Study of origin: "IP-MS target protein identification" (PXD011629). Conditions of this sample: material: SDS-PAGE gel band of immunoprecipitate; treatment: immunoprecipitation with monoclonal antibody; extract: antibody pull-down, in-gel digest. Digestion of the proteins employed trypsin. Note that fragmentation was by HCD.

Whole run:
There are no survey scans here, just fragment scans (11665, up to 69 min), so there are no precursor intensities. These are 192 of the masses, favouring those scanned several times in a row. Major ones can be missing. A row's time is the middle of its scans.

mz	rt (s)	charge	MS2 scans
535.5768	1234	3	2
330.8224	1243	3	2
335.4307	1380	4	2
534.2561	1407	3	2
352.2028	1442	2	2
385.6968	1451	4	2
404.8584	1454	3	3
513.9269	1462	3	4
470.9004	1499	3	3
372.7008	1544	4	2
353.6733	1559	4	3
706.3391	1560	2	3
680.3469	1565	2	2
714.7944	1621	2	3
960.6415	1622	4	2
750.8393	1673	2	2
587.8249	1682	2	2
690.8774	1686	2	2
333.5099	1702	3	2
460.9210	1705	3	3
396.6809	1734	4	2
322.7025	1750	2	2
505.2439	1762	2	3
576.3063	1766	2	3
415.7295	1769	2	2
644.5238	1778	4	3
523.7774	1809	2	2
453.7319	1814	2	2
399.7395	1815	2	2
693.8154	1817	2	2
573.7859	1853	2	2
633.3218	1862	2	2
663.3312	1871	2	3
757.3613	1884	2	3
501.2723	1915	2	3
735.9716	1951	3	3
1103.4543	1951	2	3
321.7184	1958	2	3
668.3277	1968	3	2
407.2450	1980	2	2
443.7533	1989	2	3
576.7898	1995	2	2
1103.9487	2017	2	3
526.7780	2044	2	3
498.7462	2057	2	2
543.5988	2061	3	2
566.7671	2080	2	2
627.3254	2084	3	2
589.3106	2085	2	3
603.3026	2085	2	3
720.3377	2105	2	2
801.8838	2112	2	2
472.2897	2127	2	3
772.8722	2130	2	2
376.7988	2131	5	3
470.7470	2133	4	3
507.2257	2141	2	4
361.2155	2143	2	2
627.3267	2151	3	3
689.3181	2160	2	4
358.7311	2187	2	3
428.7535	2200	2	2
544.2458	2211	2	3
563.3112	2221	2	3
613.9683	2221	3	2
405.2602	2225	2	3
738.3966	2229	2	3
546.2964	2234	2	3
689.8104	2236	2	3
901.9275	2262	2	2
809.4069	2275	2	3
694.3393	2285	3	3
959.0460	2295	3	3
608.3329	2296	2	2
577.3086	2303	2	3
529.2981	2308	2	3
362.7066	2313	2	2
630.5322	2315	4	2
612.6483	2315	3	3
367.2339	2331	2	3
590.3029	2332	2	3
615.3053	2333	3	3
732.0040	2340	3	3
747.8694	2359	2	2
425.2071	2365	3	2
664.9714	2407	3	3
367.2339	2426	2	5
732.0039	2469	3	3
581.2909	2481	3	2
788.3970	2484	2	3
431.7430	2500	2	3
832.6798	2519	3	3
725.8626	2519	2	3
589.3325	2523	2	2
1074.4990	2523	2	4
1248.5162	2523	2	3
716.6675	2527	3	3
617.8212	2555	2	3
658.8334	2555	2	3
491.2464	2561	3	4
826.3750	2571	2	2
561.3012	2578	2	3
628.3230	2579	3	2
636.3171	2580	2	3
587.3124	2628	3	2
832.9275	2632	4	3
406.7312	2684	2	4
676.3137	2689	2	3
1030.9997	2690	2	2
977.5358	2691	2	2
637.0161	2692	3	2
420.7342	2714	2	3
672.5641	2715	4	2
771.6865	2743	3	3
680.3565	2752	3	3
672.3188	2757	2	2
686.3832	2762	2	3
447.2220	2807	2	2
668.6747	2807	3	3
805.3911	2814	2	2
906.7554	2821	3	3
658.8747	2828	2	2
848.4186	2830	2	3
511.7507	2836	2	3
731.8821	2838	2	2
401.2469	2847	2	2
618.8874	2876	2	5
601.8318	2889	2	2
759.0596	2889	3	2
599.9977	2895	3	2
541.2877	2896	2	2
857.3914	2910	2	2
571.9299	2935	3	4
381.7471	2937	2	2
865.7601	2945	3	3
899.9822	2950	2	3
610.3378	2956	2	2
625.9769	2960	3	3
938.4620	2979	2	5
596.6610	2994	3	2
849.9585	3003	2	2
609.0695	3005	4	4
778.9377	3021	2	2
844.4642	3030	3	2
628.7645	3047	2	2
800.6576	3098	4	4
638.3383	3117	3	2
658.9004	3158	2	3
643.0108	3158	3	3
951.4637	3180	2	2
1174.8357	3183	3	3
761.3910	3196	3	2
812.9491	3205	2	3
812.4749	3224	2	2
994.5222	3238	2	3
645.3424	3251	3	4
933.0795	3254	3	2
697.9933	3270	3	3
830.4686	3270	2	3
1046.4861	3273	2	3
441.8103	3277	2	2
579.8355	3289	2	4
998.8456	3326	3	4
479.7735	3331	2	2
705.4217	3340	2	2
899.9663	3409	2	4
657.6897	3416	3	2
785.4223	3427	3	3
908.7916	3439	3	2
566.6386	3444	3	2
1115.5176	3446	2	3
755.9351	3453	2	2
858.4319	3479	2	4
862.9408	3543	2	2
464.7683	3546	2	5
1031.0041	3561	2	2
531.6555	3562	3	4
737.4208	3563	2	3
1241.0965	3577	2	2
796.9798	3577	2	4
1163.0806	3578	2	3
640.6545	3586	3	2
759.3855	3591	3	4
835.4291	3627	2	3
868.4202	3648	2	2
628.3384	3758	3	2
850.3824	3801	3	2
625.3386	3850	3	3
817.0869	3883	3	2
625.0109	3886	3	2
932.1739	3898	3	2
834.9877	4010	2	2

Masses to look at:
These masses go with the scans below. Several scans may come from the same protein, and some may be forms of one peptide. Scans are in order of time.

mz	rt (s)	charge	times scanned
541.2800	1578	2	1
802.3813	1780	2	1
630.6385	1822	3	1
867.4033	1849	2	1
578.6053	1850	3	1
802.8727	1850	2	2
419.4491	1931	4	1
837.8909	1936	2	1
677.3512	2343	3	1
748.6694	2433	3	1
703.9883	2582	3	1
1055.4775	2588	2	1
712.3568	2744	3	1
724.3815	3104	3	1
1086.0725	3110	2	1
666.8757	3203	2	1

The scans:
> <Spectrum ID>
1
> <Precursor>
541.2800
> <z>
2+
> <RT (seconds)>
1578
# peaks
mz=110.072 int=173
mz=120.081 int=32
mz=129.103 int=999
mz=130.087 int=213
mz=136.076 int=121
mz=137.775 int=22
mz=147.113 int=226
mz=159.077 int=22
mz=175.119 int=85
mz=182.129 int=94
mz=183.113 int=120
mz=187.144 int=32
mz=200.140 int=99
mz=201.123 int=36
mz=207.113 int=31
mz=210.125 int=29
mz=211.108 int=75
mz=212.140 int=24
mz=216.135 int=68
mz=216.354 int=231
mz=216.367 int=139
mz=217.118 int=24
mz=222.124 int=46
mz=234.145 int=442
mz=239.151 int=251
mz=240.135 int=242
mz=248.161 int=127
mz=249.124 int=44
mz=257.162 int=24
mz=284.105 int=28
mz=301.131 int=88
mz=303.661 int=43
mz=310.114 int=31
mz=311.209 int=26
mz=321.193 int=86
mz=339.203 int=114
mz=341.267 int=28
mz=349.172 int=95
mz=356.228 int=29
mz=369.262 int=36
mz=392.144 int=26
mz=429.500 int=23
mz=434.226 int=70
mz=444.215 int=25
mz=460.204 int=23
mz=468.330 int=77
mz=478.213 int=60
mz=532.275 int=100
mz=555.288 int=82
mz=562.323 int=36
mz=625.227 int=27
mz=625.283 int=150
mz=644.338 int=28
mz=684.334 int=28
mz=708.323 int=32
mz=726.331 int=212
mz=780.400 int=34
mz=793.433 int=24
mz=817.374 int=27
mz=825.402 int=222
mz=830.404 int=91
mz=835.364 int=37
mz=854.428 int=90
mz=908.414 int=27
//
Putative peptide: QKVTFEDSK
Est. probability: 99%
Lower-ranked matches: none in contention
Protein: Melanoma inhibitory activity protein 2 (MIA2, Q96PC5, Homo sapiens)
Fragment ions: y1 147.113; y2 234.145; y3 349.172; y4 478.213; y5 625.283; y6 726.331; y7 825.402; b2 257.162; b3 356.228; y1-H2O 129.103; y1-NH3 130.087; y2-H2O 216.135; y2-NH3 217.118; y4-H2O 460.204; y6-H2O 708.323; b2-H2O 239.151; b2-NH3 240.135; b3-NH3 339.203; b7-H2O 830.404; prec-H2O++ 532.275; internal VT-H2O 183.113; internal VT 201.123; internal TF 249.124; internal FED 392.144; imm F 120.081

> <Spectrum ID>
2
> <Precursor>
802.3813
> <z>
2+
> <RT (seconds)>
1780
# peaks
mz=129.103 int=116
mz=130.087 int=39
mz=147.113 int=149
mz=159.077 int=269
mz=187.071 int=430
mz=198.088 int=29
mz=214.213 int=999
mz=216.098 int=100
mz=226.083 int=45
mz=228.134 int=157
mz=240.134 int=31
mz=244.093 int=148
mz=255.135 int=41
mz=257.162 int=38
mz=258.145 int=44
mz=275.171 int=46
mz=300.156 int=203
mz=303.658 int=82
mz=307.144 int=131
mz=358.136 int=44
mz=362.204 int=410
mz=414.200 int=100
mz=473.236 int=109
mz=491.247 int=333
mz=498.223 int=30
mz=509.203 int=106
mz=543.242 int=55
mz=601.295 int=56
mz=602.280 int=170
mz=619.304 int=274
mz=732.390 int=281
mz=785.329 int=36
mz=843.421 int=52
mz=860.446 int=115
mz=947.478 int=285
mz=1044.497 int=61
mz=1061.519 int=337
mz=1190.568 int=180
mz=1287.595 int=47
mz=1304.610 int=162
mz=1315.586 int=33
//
Putative peptide: DALNENSQLQESQK
Est. probability: 99%
Lower-ranked matches: none in contention
Protein: Melanoma inhibitory activity protein 2 (MIA2, Q96PC5, Homo sapiens)
Fragment ions: y1 147.113; y2 275.171; y3 362.204; y4 491.247; y5 619.304; y6 732.390; y7 860.446; y8 947.478; y9 1061.519; y10 1190.568; y11 1304.610; b2 187.071; b3 300.156; b4 414.200; b5 543.242; y1-H2O 129.103; y1-NH3 130.087; y2-H2O 257.162; y2-NH3 258.145; y4-H2O 473.236; y5-H2O 601.295; y5-NH3 602.280; y7-NH3 843.421; y9-NH3 1044.497; a2 159.077; internal SQ-H2O 198.088; internal SQ 216.098; internal NE-H2O 226.083; internal LN 228.134; internal NE 244.093; internal NEN 358.136

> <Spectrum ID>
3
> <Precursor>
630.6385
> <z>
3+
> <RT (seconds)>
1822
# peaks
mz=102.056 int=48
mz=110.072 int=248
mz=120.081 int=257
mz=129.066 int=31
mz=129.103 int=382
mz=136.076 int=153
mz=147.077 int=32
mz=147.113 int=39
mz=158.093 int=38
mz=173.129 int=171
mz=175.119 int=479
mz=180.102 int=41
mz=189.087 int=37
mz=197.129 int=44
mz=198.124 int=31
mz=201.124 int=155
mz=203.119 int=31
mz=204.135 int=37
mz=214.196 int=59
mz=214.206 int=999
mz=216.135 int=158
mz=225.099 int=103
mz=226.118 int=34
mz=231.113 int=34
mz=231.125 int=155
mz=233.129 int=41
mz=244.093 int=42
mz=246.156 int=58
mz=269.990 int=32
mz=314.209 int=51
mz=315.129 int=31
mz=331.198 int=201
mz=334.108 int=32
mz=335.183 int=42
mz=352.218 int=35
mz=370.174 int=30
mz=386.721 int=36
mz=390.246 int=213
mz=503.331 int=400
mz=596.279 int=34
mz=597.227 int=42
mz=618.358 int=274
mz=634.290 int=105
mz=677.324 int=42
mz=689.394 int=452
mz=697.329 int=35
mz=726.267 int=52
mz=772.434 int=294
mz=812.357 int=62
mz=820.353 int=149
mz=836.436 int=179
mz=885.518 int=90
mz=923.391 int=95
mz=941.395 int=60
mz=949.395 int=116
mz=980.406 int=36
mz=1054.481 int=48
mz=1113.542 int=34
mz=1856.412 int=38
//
Putative peptide: SKHSEQDELM[+15.9949]ADISKR
Est. probability: 98%
Lower-ranked matches: none in contention
Protein: Melanoma inhibitory activity protein 2 (MIA2, Q96PC5, Homo sapiens)
Fragment ions: y1 175.119; y3 390.246; y4 503.331; y5 618.358; y6 689.394; y7 836.436; b2 216.135; b6 697.329; b7 812.357; b8 941.395; b9 1054.481; y1-NH3 158.093; y7-CH4SO 772.434; y8-CH4SO 885.518; b2-H2O 198.124; b3-H2O 335.183; b8-H2O 923.391; internal M[+15.9949]AD 334.108; imm E 102.056; imm H 110.072

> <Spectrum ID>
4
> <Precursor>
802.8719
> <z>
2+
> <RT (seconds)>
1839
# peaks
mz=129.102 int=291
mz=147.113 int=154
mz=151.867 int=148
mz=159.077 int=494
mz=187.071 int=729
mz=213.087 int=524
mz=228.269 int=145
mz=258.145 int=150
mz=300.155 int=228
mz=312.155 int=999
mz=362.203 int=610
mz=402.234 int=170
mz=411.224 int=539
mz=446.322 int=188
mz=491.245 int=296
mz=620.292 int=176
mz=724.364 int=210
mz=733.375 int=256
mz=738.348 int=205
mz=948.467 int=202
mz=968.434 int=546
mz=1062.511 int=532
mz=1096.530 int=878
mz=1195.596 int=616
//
Compared with scan 2, this peptide measures about 0.98 Da heavier. Shared peaks include that scan's b2, b3, y1, y3 and y4. Moved by the same mass: that scan's y5 to 620.292, y6 to 733.375, y8 to 948.467, y9 to 1062.511.
Putative peptide: DALNENSQLQ[+0.9840]ESQK
Est. probability: 99%
Lower-ranked matches: none in contention
Protein: Melanoma inhibitory activity protein 2 (MIA2, Q96PC5, Homo sapiens)
Fragment ions: y1 147.113; y3 362.203; y4 491.245; y5 620.292; y6 733.375; y8 948.467; y9 1062.511; b2 187.071; b3 300.155; y1-H2O 129.102; y2-NH3 258.145; b9-NH3 968.434; a2 159.077

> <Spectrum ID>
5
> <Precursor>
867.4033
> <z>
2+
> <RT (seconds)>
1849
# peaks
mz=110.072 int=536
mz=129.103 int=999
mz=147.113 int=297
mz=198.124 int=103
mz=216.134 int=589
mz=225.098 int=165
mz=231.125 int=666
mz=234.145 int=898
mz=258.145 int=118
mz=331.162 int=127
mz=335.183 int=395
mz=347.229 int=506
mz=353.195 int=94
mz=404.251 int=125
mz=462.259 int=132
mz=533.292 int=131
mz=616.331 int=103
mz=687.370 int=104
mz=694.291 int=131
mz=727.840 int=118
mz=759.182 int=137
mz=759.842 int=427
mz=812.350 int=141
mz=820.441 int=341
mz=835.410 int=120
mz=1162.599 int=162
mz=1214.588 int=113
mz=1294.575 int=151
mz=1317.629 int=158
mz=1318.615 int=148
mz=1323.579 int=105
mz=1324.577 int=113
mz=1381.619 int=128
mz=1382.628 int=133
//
Relative to scan 3, this peptide measures about 156.10 Da lighter. Shared peaks include scan 3's b2 and b7. Shifted by that mass: that scan's y3 to 234.145 (y2 here), y4 to 347.229 (y3 here), y5 to 462.259 (y4 here), y6 to 533.292 (y5 here).
Putative peptide: SKHSEQDELM[+15.9949]ADISK
Est. probability: 99%
Lower-ranked matches: none in contention
Protein: Melanoma inhibitory activity protein 2 (MIA2, Q96PC5, Homo sapiens)
Fragment ions: y1 147.113; y2 234.145; y3 347.229; y4 462.259; y5 533.292; y11 1294.575; y12 1381.619; y13++ 759.842; b2 216.134; b3 353.195; b7 812.350; b12++ 694.291; y1-H2O 129.103; y6-CH4SO 616.331; y13-CH4SO++ 727.840; b2-H2O 198.124; b3-H2O 335.183; b12-CH4SO 1323.579; prec-CH4SO++ 835.410; internal HS 225.098; imm H 110.072; b12-CH4SO 13C 1324.577; y12 13C 1382.628

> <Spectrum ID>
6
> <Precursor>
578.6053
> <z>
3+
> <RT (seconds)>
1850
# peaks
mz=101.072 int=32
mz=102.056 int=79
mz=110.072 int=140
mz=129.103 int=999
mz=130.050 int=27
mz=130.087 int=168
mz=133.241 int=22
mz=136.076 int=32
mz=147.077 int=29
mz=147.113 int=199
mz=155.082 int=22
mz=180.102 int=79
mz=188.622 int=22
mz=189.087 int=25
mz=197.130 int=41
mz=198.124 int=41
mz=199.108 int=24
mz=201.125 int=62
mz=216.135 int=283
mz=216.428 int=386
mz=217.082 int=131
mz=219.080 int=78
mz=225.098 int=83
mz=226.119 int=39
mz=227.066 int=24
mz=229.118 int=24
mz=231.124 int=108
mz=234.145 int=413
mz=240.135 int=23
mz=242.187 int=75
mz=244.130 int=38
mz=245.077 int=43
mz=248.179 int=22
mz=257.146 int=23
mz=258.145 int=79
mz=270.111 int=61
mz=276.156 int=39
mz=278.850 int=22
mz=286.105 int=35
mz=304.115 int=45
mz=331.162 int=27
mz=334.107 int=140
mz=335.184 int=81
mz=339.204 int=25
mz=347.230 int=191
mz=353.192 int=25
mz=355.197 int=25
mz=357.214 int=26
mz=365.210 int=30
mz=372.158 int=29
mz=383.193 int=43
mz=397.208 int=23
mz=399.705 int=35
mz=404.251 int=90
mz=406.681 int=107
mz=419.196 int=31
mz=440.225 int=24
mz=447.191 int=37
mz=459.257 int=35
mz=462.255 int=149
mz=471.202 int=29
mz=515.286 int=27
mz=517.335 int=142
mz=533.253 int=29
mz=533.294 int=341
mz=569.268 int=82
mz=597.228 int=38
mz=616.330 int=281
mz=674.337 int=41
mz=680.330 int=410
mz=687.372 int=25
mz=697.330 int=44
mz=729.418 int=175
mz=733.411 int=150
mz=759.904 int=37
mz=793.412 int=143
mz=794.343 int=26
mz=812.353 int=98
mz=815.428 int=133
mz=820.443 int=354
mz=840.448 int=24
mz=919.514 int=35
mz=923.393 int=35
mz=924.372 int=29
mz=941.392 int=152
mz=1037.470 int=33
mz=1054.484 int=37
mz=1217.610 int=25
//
Same neutral mass as scan 5, in a different charge state and at about the same time. The peaks in common include that scan's b2, b3, b7, y1, y2, y3, y4 and y5.
Putative peptide: SKHSEQDELM[+15.9949]ADISK
Est. probability: 99%
Lower-ranked matches: none in contention
Protein: Melanoma inhibitory activity protein 2 (MIA2, Q96PC5, Homo sapiens)
Fragment ions: y1 147.113; y2 234.145; y3 347.230; y4 462.255; y5 533.294; y6 680.330; y7 793.412; y7++ 397.208; b2 216.135; b3 353.192; b4 440.225; b5 569.268; b6 697.330; b7 812.353; b7++ 406.681; b8 941.392; b8++ 471.202; b9 1054.484; y1-H2O 129.103; y1-NH3 130.087; y5-H2O 515.286; y5-H2O++ 258.145; y6-CH4SO 616.330; y7-CH4SO 729.418; y7-CH4SO++ 365.210; b2-H2O 198.124; b2-NH3 199.108; b3-H2O 335.184; b8-H2O 923.393; b8-NH3 924.372; internal SE-CO 189.087; internal IS 201.125; internal SE 217.082; internal M[+15.9949]A 219.080; internal HS 225.098; internal DE-H2O 227.066; internal DI 229.118; internal DE 245.077; internal M[+15.9949]AD 334.107; internal LM[+15.9949]AD 447.191; imm Q 101.072; imm E 102.056; imm H 110.072

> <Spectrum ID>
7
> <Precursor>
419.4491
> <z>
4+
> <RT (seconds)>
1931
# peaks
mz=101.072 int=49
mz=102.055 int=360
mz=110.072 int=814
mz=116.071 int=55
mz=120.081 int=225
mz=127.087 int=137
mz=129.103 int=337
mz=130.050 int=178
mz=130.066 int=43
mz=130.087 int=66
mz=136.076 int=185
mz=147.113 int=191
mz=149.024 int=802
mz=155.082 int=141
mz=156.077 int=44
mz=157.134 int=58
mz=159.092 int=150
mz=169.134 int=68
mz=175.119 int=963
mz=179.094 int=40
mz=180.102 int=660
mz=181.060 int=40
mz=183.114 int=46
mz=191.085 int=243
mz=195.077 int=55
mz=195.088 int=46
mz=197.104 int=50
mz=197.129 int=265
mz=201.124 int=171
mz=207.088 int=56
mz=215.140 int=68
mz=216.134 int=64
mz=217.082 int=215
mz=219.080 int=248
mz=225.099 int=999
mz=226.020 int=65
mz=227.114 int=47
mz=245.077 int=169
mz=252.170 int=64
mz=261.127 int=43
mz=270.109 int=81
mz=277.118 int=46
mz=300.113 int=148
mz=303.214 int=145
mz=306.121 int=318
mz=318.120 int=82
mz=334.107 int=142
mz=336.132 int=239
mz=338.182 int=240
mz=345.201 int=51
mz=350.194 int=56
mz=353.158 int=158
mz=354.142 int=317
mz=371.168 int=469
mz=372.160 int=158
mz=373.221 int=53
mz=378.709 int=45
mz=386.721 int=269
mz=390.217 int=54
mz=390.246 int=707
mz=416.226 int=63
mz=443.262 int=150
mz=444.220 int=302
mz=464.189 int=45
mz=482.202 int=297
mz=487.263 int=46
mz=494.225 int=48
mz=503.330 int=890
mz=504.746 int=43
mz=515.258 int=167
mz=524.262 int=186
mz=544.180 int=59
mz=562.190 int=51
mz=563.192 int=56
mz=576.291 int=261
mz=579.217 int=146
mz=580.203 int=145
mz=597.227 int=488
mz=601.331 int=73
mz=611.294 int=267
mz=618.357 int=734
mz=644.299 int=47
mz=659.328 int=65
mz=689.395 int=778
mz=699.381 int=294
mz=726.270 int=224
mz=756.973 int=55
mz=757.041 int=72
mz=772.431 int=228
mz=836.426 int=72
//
Compared with scan 3, the neutral mass is about 215.13 Da lighter. Recurring here: that scan's y1, y3, y4, y5, y6 and y7. Shifted by that mass: that scan's b6 to 482.202 (b4 here), b7 to 597.227 (b5 here), b8 to 726.270 (b6 here).
Putative peptide: HSEQDELM[+15.9949]ADISKR
Est. probability: 99%
Lower-ranked matches: none in contention
Protein: Melanoma inhibitory activity protein 2 (MIA2, Q96PC5, Homo sapiens)
Fragment ions: y1 175.119; y2 303.214; y3 390.246; y4 503.330; y4++ 252.170; y5 618.357; y6 689.395; y6++ 345.201; y7 836.426; b2 225.099; b3 354.142; b4 482.202; b5 597.227; b6 726.270; y3-NH3 373.221; y5-NH3 601.331; y7-CH4SO 772.431; b2-H2O 207.088; b3-H2O 336.132; b4-H2O 464.189; b5-H2O 579.217; b5-NH3 580.203; a2 197.104; internal IS-H2O 183.114; internal M[+15.9949]A-CO 191.085; internal IS 201.124; internal SK 216.134; internal SE 217.082; internal M[+15.9949]A 219.080; internal DE 245.077; internal LM[+15.9949] 261.127; internal M[+15.9949]AD 334.107; imm Q 101.072; imm E 102.055; imm H 110.072

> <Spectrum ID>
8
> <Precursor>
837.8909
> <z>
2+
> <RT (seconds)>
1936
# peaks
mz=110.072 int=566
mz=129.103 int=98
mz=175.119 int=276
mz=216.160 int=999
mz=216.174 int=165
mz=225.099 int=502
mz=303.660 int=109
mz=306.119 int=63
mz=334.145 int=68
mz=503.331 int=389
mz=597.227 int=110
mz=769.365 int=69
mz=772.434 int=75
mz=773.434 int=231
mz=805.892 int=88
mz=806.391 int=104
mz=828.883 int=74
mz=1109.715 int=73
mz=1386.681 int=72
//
Same neutral mass as scan 7, in a different charge state and at about the same time. The peaks in common include scan 7's b2, b5, y1 and y4.
Putative peptide: HSEQDELM[+15.9949]ADISKR
Est. probability: 90%
Lower-ranked matches: none in contention
Protein: Melanoma inhibitory activity protein 2 (MIA2, Q96PC5, Homo sapiens)
Fragment ions: y1 175.119; y4 503.331; y13++ 769.365; b2 225.099; b5 597.227; y7-CH4SO 772.434; y12-CH4SO 1386.681; prec-CH4SO++ 805.892; prec-H2O++ 828.883; imm H 110.072; prec-CH4SO++ 13C 806.391

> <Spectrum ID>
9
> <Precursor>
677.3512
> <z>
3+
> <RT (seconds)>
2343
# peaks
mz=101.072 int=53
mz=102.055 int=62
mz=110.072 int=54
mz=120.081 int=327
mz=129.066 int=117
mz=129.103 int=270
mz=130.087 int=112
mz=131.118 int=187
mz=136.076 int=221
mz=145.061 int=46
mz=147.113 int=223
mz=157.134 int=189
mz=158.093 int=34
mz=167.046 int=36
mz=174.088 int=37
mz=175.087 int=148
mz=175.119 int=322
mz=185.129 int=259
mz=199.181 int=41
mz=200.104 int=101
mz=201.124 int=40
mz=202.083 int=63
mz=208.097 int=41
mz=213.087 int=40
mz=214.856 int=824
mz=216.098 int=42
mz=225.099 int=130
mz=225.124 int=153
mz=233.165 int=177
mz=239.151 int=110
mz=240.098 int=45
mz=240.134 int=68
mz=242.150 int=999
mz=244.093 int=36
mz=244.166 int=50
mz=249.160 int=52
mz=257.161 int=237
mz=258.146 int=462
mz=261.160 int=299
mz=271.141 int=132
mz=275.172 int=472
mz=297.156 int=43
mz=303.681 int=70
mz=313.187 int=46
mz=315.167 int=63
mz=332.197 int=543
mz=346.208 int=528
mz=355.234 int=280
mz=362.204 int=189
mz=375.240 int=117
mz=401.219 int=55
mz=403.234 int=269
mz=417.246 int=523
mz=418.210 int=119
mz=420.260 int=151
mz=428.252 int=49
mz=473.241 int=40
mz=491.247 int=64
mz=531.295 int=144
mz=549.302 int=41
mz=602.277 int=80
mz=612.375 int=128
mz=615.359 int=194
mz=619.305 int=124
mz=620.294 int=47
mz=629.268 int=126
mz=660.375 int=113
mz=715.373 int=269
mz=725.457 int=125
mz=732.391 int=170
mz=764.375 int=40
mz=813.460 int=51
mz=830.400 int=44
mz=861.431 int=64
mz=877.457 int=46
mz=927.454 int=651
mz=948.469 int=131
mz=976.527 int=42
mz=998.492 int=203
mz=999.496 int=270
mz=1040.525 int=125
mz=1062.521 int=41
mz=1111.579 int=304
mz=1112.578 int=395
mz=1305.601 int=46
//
Against scan 4, the neutral mass is about 425.30 Da heavier. The peaks in common include scan 4's y1, y3, y4, y8 and y9. Shifted by that mass: that scan's b2 to 612.375 (b6 here), b3 to 725.457 (b7 here).
Putative peptide: IAIKDALNENSQ[+0.9840]LQESQK
Est. probability: 98%
Lower-ranked matches: none in contention
Protein: Melanoma inhibitory activity protein 2 (MIA2, Q96PC5, Homo sapiens)
Fragment ions: y1 147.113; y2 275.172; y3 362.204; y4 491.247; y5 619.305; y6 732.391; y7 861.431; y8 948.469; y9 1062.521; y11 1305.601; b2 185.129; b6 612.375; b7 725.457; b8++ 420.260; y1-H2O 129.103; y1-NH3 130.087; y2-H2O 257.161; y2-NH3 258.146; y4-H2O 473.241; y5-NH3 602.277; y6-NH3 715.373; a2 157.134; internal KDA 315.167; internal AIKD 428.252; imm Q 101.072; imm E 102.055

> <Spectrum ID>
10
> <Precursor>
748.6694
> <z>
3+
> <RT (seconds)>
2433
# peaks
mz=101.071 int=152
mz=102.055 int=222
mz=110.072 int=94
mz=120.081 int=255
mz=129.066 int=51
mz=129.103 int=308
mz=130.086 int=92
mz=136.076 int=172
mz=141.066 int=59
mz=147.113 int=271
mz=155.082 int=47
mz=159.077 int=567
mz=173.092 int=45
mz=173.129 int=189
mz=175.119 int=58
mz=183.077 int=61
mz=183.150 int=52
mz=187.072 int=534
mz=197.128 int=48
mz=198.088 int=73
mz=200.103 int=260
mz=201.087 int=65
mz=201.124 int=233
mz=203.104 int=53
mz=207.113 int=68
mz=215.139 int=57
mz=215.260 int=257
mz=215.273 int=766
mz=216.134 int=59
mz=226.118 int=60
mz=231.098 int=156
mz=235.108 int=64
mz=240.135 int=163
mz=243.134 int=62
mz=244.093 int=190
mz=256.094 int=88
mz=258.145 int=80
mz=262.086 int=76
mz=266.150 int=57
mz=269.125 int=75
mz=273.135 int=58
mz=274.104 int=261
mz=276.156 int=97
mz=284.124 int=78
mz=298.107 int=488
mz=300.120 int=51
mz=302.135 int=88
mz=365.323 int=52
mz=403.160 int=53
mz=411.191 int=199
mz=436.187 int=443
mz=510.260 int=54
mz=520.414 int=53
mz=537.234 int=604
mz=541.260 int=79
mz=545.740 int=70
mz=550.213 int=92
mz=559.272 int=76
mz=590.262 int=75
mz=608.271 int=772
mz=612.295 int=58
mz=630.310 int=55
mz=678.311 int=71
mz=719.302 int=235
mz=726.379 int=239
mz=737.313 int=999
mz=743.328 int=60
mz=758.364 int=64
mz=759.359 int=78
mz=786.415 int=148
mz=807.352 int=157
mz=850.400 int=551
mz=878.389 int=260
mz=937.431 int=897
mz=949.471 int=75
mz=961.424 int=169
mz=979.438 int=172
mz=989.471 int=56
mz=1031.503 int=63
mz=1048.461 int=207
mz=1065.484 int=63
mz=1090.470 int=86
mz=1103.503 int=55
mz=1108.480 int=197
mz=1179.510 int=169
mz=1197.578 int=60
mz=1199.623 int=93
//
Putative peptide: DASFEKEATEAQSLEATC[+57.0215]EK
Est. probability: 99%
Lower-ranked matches: none in contention
Protein: Melanoma inhibitory activity protein 2 (MIA2, Q96PC5, Homo sapiens)
Fragment ions: y1 147.113; y2 276.156; y3 436.187; y4 537.234; y5 608.271; y6 737.313; y7 850.400; y8 937.431; y9 1065.484; b2 187.072; b3 274.104; b5 550.213; b6 678.311; b7 807.352; b8 878.389; b9 979.438; b10 1108.480; b11 1179.510; b11++ 590.262; y1-H2O 129.103; y1-NH3 130.086; y2-H2O 258.145; y6-H2O 719.302; y9-NH3 1048.461; b3-H2O 256.094; b4-H2O 403.160; b9-H2O 961.424; b10-H2O 1090.470; b10-H2O++ 545.740; a2 159.077; internal AT-H2O 155.082; internal AT 173.092; internal SL-CO 173.129; internal EA-H2O 183.077; internal AQ 200.103; internal EA 201.087; internal SL 201.124; internal TE-CO 203.104; internal SF-CO 207.113; internal LE-CO 215.139; internal TE 231.098; internal SF 235.108; internal LE 243.134; internal TC[+57.0215] 262.086; internal EAT-H2O 284.124; internal EAT 302.135; imm Q 101.071; imm E 102.055; imm F 120.081

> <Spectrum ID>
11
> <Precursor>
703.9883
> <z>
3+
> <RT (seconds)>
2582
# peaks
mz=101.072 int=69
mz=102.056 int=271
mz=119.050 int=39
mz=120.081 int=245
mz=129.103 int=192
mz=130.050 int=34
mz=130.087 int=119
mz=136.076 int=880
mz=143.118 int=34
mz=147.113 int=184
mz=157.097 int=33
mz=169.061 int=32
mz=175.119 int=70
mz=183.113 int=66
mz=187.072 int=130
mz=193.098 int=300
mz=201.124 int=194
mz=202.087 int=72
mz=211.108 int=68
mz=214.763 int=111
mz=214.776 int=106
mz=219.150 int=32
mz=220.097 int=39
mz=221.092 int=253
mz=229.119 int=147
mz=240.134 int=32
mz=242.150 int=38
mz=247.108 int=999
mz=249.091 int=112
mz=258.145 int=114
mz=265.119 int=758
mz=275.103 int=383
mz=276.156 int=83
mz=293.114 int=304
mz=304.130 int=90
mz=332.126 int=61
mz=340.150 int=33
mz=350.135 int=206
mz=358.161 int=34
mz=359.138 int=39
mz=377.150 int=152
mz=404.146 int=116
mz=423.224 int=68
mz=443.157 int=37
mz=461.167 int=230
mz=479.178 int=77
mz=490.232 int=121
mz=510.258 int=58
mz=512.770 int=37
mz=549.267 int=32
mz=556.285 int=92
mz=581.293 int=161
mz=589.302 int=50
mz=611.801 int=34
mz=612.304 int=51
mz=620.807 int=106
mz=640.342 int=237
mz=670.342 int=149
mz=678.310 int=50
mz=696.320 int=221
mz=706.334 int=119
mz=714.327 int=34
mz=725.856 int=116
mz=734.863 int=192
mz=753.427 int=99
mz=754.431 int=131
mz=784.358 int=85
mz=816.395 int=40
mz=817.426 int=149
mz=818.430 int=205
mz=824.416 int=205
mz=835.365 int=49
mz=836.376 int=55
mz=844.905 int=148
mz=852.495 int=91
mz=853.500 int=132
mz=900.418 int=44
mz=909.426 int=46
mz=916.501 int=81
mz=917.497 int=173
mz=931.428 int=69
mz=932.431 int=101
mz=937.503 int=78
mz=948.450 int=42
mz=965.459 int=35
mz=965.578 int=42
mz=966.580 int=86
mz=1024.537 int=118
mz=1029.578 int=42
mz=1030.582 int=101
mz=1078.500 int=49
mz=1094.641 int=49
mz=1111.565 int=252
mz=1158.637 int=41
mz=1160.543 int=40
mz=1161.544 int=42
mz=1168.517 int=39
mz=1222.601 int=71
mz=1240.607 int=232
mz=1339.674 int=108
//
Putative peptide: EYEGYEVESSLKDASFEK
Est. probability: 99%
Lower-ranked matches: none in contention
Protein: Melanoma inhibitory activity protein 2 (MIA2, Q96PC5, Homo sapiens)
Fragment ions: y1 147.113; y2 276.156; y3 423.224; y4 510.258; y5 581.293; y6 696.320; y7 824.416; y8 937.503; y9 1024.537; y9++ 512.770; y10 1111.565; y10++ 556.285; y11 1240.607; y11++ 620.807; y12 1339.674; y12++ 670.342; y13++ 734.863; y14++ 816.395; y15++ 844.905; y16++ 909.426; b2 293.114; b4 479.178; y1-H2O 129.103; y1-NH3 130.087; y2-H2O 258.145; y6-H2O 678.310; y6-NH3++ 340.150; y11-H2O 1222.601; y11-H2O++ 611.801; y13-H2O++ 725.856; y16-H2O++ 900.418; b2-H2O 275.103; b3-H2O 404.146; b4-H2O 461.167; b15-H2O++ 835.365; a1 102.056; a2 265.119; internal EG-H2O 169.061; internal SL-H2O 183.113; internal EG 187.072; internal GY-CO 193.098; internal SL 201.124; internal EV-H2O 211.108; internal GY 221.092; internal EV 229.119; internal YEG-H2O 332.126; internal YEG 350.135; internal EVE 358.161; imm F 120.081; imm Y 136.076; y11-H2O++ 13C 612.304

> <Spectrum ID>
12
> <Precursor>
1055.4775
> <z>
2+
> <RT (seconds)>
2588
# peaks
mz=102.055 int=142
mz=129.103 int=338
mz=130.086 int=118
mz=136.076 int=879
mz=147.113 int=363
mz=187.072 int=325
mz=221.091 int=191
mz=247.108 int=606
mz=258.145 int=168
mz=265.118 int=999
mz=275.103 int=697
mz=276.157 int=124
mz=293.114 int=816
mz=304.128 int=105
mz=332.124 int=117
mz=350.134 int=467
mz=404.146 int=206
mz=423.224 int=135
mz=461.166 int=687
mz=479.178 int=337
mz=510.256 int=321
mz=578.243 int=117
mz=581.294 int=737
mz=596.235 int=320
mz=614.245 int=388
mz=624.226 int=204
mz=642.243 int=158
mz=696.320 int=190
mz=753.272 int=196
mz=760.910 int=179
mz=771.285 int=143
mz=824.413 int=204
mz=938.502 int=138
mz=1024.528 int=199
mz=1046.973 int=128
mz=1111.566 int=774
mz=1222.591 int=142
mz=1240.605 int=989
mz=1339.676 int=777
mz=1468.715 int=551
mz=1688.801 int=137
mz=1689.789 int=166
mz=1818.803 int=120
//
The same neutral mass as scan 11, in a different charge state and at about the same time. Recurring here: that scan's y4, y5, y6, y7, y9, y10, y11 and y12.
Putative peptide: EYEGYEVESSLKDASFEK
Est. probability: 99%
Lower-ranked matches: none in contention
Protein: Melanoma inhibitory activity protein 2 (MIA2, Q96PC5, Homo sapiens)
Fragment ions: y1 147.113; y2 276.157; y3 423.224; y4 510.256; y5 581.294; y6 696.320; y7 824.413; y9 1024.528; y10 1111.566; y11 1240.605; y12 1339.676; y13 1468.715; y15 1688.801; b2 293.114; b4 479.178; b5 642.243; b6 771.285; y1-H2O 129.103; y1-NH3 130.086; y2-H2O 258.145; y11-H2O 1222.591; b2-H2O 275.103; b3-H2O 404.146; b4-H2O 461.166; b5-H2O 624.226; b6-H2O 753.272; a1 102.055; a2 265.118; a5 614.245; prec-NH3++ 1046.973; internal EG 187.072; internal GY 221.091; internal YEG-H2O 332.124; internal YEG 350.134; imm Y 136.076

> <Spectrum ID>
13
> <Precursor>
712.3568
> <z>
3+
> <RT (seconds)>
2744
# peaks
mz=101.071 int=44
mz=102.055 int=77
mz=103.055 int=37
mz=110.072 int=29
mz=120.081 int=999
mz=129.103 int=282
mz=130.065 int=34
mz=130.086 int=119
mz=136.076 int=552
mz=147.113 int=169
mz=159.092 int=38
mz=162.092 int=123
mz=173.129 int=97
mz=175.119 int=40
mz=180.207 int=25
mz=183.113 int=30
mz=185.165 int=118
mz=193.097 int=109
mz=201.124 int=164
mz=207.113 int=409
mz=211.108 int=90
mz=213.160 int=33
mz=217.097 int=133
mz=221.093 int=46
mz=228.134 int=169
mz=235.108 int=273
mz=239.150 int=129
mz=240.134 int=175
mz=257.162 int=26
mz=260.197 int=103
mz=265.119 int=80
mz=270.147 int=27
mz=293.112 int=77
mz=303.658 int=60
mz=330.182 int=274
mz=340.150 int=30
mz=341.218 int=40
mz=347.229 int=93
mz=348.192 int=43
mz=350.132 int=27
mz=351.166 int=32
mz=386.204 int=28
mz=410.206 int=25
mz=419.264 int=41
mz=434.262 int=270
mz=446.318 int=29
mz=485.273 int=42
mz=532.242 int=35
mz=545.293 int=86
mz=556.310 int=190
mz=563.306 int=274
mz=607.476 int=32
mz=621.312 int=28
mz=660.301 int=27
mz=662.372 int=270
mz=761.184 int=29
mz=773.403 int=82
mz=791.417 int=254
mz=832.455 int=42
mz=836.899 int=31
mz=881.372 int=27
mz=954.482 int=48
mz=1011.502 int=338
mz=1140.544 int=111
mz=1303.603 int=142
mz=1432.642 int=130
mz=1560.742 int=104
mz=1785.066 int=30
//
Putative peptide: FSLVQKEYEGYEVESSLK
Est. probability: 99%
Lower-ranked matches: none in contention
Protein: Melanoma inhibitory activity protein 2 (MIA2, Q96PC5, Homo sapiens) (or a close relative)
Fragment ions: y1 147.113; y2 260.197; y3 347.229; y4 434.262; y5 563.306; y6 662.372; y7 791.417; y8 954.482; y9 1011.502; y10 1140.544; y11 1303.603; y12 1432.642; y13 1560.742; b2 235.108; b3 348.192; b7 832.455; y1-H2O 129.103; y1-NH3 130.086; y5-H2O 545.293; y7-H2O 773.403; b2-H2O 217.097; b3-H2O 330.182; a2 207.113; internal SL-CO 173.129; internal SL-H2O 183.113; internal LV-CO 185.165; internal GY-CO 193.097; internal SL 201.124; internal LV 213.160; internal GY 221.093; internal VQ 228.134; internal QK 257.162; internal EY-CO 265.119; internal EY 293.112; internal LVQ 341.218; internal YEG 350.132; internal QKE 386.204; internal VQKE 485.273; imm Q 101.071; imm E 102.055; imm F 120.081; imm Y 136.076

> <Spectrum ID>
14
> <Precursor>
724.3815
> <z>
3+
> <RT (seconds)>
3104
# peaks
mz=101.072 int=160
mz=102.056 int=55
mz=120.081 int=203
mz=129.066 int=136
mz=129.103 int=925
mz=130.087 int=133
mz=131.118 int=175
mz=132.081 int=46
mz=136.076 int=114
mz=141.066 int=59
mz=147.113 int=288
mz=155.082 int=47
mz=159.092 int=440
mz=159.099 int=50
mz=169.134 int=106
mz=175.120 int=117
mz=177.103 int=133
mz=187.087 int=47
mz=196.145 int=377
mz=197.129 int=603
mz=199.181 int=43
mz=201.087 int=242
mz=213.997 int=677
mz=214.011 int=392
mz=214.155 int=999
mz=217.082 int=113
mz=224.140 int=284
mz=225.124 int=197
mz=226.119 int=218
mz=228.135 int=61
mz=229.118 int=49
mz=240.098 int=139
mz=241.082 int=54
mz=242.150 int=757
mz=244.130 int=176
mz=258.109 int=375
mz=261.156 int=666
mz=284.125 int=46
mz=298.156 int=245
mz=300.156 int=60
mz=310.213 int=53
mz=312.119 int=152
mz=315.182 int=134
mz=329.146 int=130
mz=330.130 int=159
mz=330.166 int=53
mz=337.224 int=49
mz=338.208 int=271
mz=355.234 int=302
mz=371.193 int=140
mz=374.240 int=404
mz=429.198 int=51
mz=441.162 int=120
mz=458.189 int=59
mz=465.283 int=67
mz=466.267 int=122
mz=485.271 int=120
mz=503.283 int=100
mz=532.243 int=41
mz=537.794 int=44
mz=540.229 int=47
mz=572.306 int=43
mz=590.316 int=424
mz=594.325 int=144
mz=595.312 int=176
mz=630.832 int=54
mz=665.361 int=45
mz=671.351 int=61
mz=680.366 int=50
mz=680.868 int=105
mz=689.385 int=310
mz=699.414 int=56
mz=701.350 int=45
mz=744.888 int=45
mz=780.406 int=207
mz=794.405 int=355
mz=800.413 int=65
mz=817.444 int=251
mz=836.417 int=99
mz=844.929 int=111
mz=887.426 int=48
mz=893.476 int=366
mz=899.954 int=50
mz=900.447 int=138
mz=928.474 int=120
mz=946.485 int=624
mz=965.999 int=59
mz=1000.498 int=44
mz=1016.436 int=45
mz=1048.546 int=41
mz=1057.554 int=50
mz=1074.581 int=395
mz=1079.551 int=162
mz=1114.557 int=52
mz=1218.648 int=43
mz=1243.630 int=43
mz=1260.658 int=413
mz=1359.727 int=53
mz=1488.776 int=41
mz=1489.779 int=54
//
Putative peptide: QLLQEAEVWKEQVSELNK
Est. probability: 99%
Lower-ranked matches: none in contention
Protein: Melanoma inhibitory activity protein 2 (MIA2, Q96PC5, Homo sapiens) (or a close relative)
Fragment ions: y1 147.113; y2 261.156; y3 374.240; y4 503.283; y5 590.316; y6 689.385; y7 817.444; y8 946.485; y9 1074.581; y9++ 537.794; y10 1260.658; y10++ 630.832; y11 1359.727; y11++ 680.366; y12 1488.776; y12++ 744.888; y13++ 780.406; y14++ 844.929; b2 242.150; b3 355.234; y1-H2O 129.103; y1-NH3 130.087; y2-NH3 244.130; y4-H2O 485.271; y5-H2O 572.306; y7-NH3 800.413; y8-H2O 928.474; y9-NH3 1057.554; y10-NH3 1243.630; y14-NH3++ 836.417; y15-H2O++ 899.954; y15-NH3++ 900.447; b2-H2O 224.140; b2-NH3 225.124; b3-H2O 337.224; b3-NH3 338.208; b4-H2O 465.283; b4-NH3 466.267; b5-H2O 594.325; b5-NH3 595.312; b6-H2O 665.361; b7-H2O 794.405; b8-H2O 893.476; b9-H2O 1079.551; a1 101.072; a2 214.155; internal EA 201.087; internal SE 217.082; internal QV 228.135; internal EV 229.118; internal QE-H2O 240.098; internal QE 258.109; internal AEV 300.156; internal EAE-H2O 312.119; internal WK 315.182; internal QEA 329.146; internal EAE 330.130; internal SEL 330.166; internal LQE 371.193; internal EAEV 429.198; internal QEAE 458.189; imm E 102.056; imm W 159.092; y12 13C 1489.779

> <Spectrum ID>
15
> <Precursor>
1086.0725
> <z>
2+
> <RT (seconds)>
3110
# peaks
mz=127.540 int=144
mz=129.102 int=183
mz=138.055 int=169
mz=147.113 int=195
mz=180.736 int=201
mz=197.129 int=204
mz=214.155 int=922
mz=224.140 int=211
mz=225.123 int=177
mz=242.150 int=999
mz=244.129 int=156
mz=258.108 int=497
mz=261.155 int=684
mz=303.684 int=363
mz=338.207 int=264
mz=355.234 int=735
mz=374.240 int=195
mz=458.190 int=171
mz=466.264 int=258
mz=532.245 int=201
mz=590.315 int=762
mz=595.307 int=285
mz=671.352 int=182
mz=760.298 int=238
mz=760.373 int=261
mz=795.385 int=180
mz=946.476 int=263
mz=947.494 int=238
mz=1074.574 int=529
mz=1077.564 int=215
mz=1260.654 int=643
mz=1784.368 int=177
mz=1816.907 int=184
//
The same neutral mass as scan 14, at another charge and at about the same time. Shared peaks include that scan's b3, y1, y2, y3, y5, y8, y9 and y10.
Putative peptide: QLLQEAEVWKEQVSELNK
Est. probability: 99%
Lower-ranked matches: none in contention
Protein: Melanoma inhibitory activity protein 2 (MIA2, Q96PC5, Homo sapiens) (or a close relative)
Fragment ions: y1 147.113; y2 261.155; y3 374.240; y5 590.315; y8 946.476; y9 1074.574; y10 1260.654; y15 1816.907; b2 242.150; b3 355.234; y1-H2O 129.102; y2-NH3 244.129; b2-H2O 224.140; b2-NH3 225.123; b3-NH3 338.207; b4-NH3 466.264; b5-NH3 595.307; b7-NH3 795.385; a2 214.155; prec-NH3++ 1077.564; internal QE 258.108; internal QEAE 458.190

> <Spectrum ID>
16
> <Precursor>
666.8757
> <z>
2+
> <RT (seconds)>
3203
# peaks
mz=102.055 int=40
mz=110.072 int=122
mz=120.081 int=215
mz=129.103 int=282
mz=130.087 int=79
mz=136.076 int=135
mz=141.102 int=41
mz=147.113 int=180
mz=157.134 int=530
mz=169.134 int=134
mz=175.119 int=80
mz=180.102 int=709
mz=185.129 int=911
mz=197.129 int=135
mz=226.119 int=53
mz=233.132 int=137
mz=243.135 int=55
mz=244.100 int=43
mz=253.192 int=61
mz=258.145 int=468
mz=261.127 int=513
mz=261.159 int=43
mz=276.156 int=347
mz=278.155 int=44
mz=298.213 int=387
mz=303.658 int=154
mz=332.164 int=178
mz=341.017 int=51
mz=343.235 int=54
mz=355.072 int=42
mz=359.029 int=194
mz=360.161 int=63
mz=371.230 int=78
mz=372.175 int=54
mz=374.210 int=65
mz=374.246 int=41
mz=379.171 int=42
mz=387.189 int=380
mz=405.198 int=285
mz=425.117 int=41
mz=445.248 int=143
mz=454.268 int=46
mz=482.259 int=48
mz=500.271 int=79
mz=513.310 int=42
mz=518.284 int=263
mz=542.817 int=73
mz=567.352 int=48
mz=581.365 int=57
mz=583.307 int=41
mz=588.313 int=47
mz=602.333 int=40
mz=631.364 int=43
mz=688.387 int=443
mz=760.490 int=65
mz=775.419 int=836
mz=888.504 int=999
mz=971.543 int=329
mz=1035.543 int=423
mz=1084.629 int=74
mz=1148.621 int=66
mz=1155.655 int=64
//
Putative peptide: LALM[+15.9949]LSGLIEEK
Est. probability: 99%
Lower-ranked matches: none in contention
Protein: Melanoma inhibitory activity protein 2 (MIA2, Q96PC5, Homo sapiens)
Fragment ions: y1 147.113; y2 276.156; y3 405.198; y4 518.284; y5 631.364; y6 688.387; y7 775.419; y8 888.504; y9 1035.543; y10 1148.621; b2 185.129; b3 298.213; b4 445.248; y1-H2O 129.103; y1-NH3 130.087; y2-H2O 258.145; y3-H2O 387.189; y4-H2O 500.271; y9-CH4SO 971.543; y10-CH4SO 1084.629; b6-CH4SO 581.365; a2 157.134; internal LM[+15.9949]-CO 233.132; internal IE 243.135; internal LM[+15.9949] 261.127; internal ALM[+15.9949] 332.164; internal LSGL 371.230; internal IEE 372.175; internal LM[+15.9949]L 374.210; imm E 102.055

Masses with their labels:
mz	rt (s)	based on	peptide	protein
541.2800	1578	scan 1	QKVTFEDSK	MIA2
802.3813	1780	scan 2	DALNENSQLQESQK	MIA2
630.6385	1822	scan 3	SKHSEQDELM[+15.9949]ADISKR	MIA2
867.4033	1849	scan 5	SKHSEQDELM[+15.9949]ADISK	MIA2
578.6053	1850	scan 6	SKHSEQDELM[+15.9949]ADISK	MIA2
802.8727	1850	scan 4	DALNENSQLQ[+0.9840]ESQK	MIA2
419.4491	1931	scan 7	HSEQDELM[+15.9949]ADISKR	MIA2
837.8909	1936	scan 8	HSEQDELM[+15.9949]ADISKR	MIA2
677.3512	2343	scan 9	IAIKDALNENSQ[+0.9840]LQESQK	MIA2
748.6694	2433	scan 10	DASFEKEATEAQSLEATC[+57.0215]EK	MIA2
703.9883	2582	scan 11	EYEGYEVESSLKDASFEK	MIA2
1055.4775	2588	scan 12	EYEGYEVESSLKDASFEK	MIA2
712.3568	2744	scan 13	FSLVQKEYEGYEVESSLK	MIA2 (or a close relative)
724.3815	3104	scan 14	QLLQEAEVWKEQVSELNK	MIA2 (or a close relative)
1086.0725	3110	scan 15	QLLQEAEVWKEQVSELNK	MIA2 (or a close relative)
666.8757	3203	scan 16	LALM[+15.9949]LSGLIEEK	MIA2

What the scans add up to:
- Scans 1, 2, 3, 4, 5, 6, 7, 8, 9, 10, 11, 12, 13, 14, 15 and 16: 11 peptides of Melanoma inhibitory activity protein 2 (MIA2, Q96PC5, Homo sapiens). These scans cover residues 686-697, 704-741, 765-780 and 814-858 of its 1412 residues. 2 of the peptides could also come from a close relative.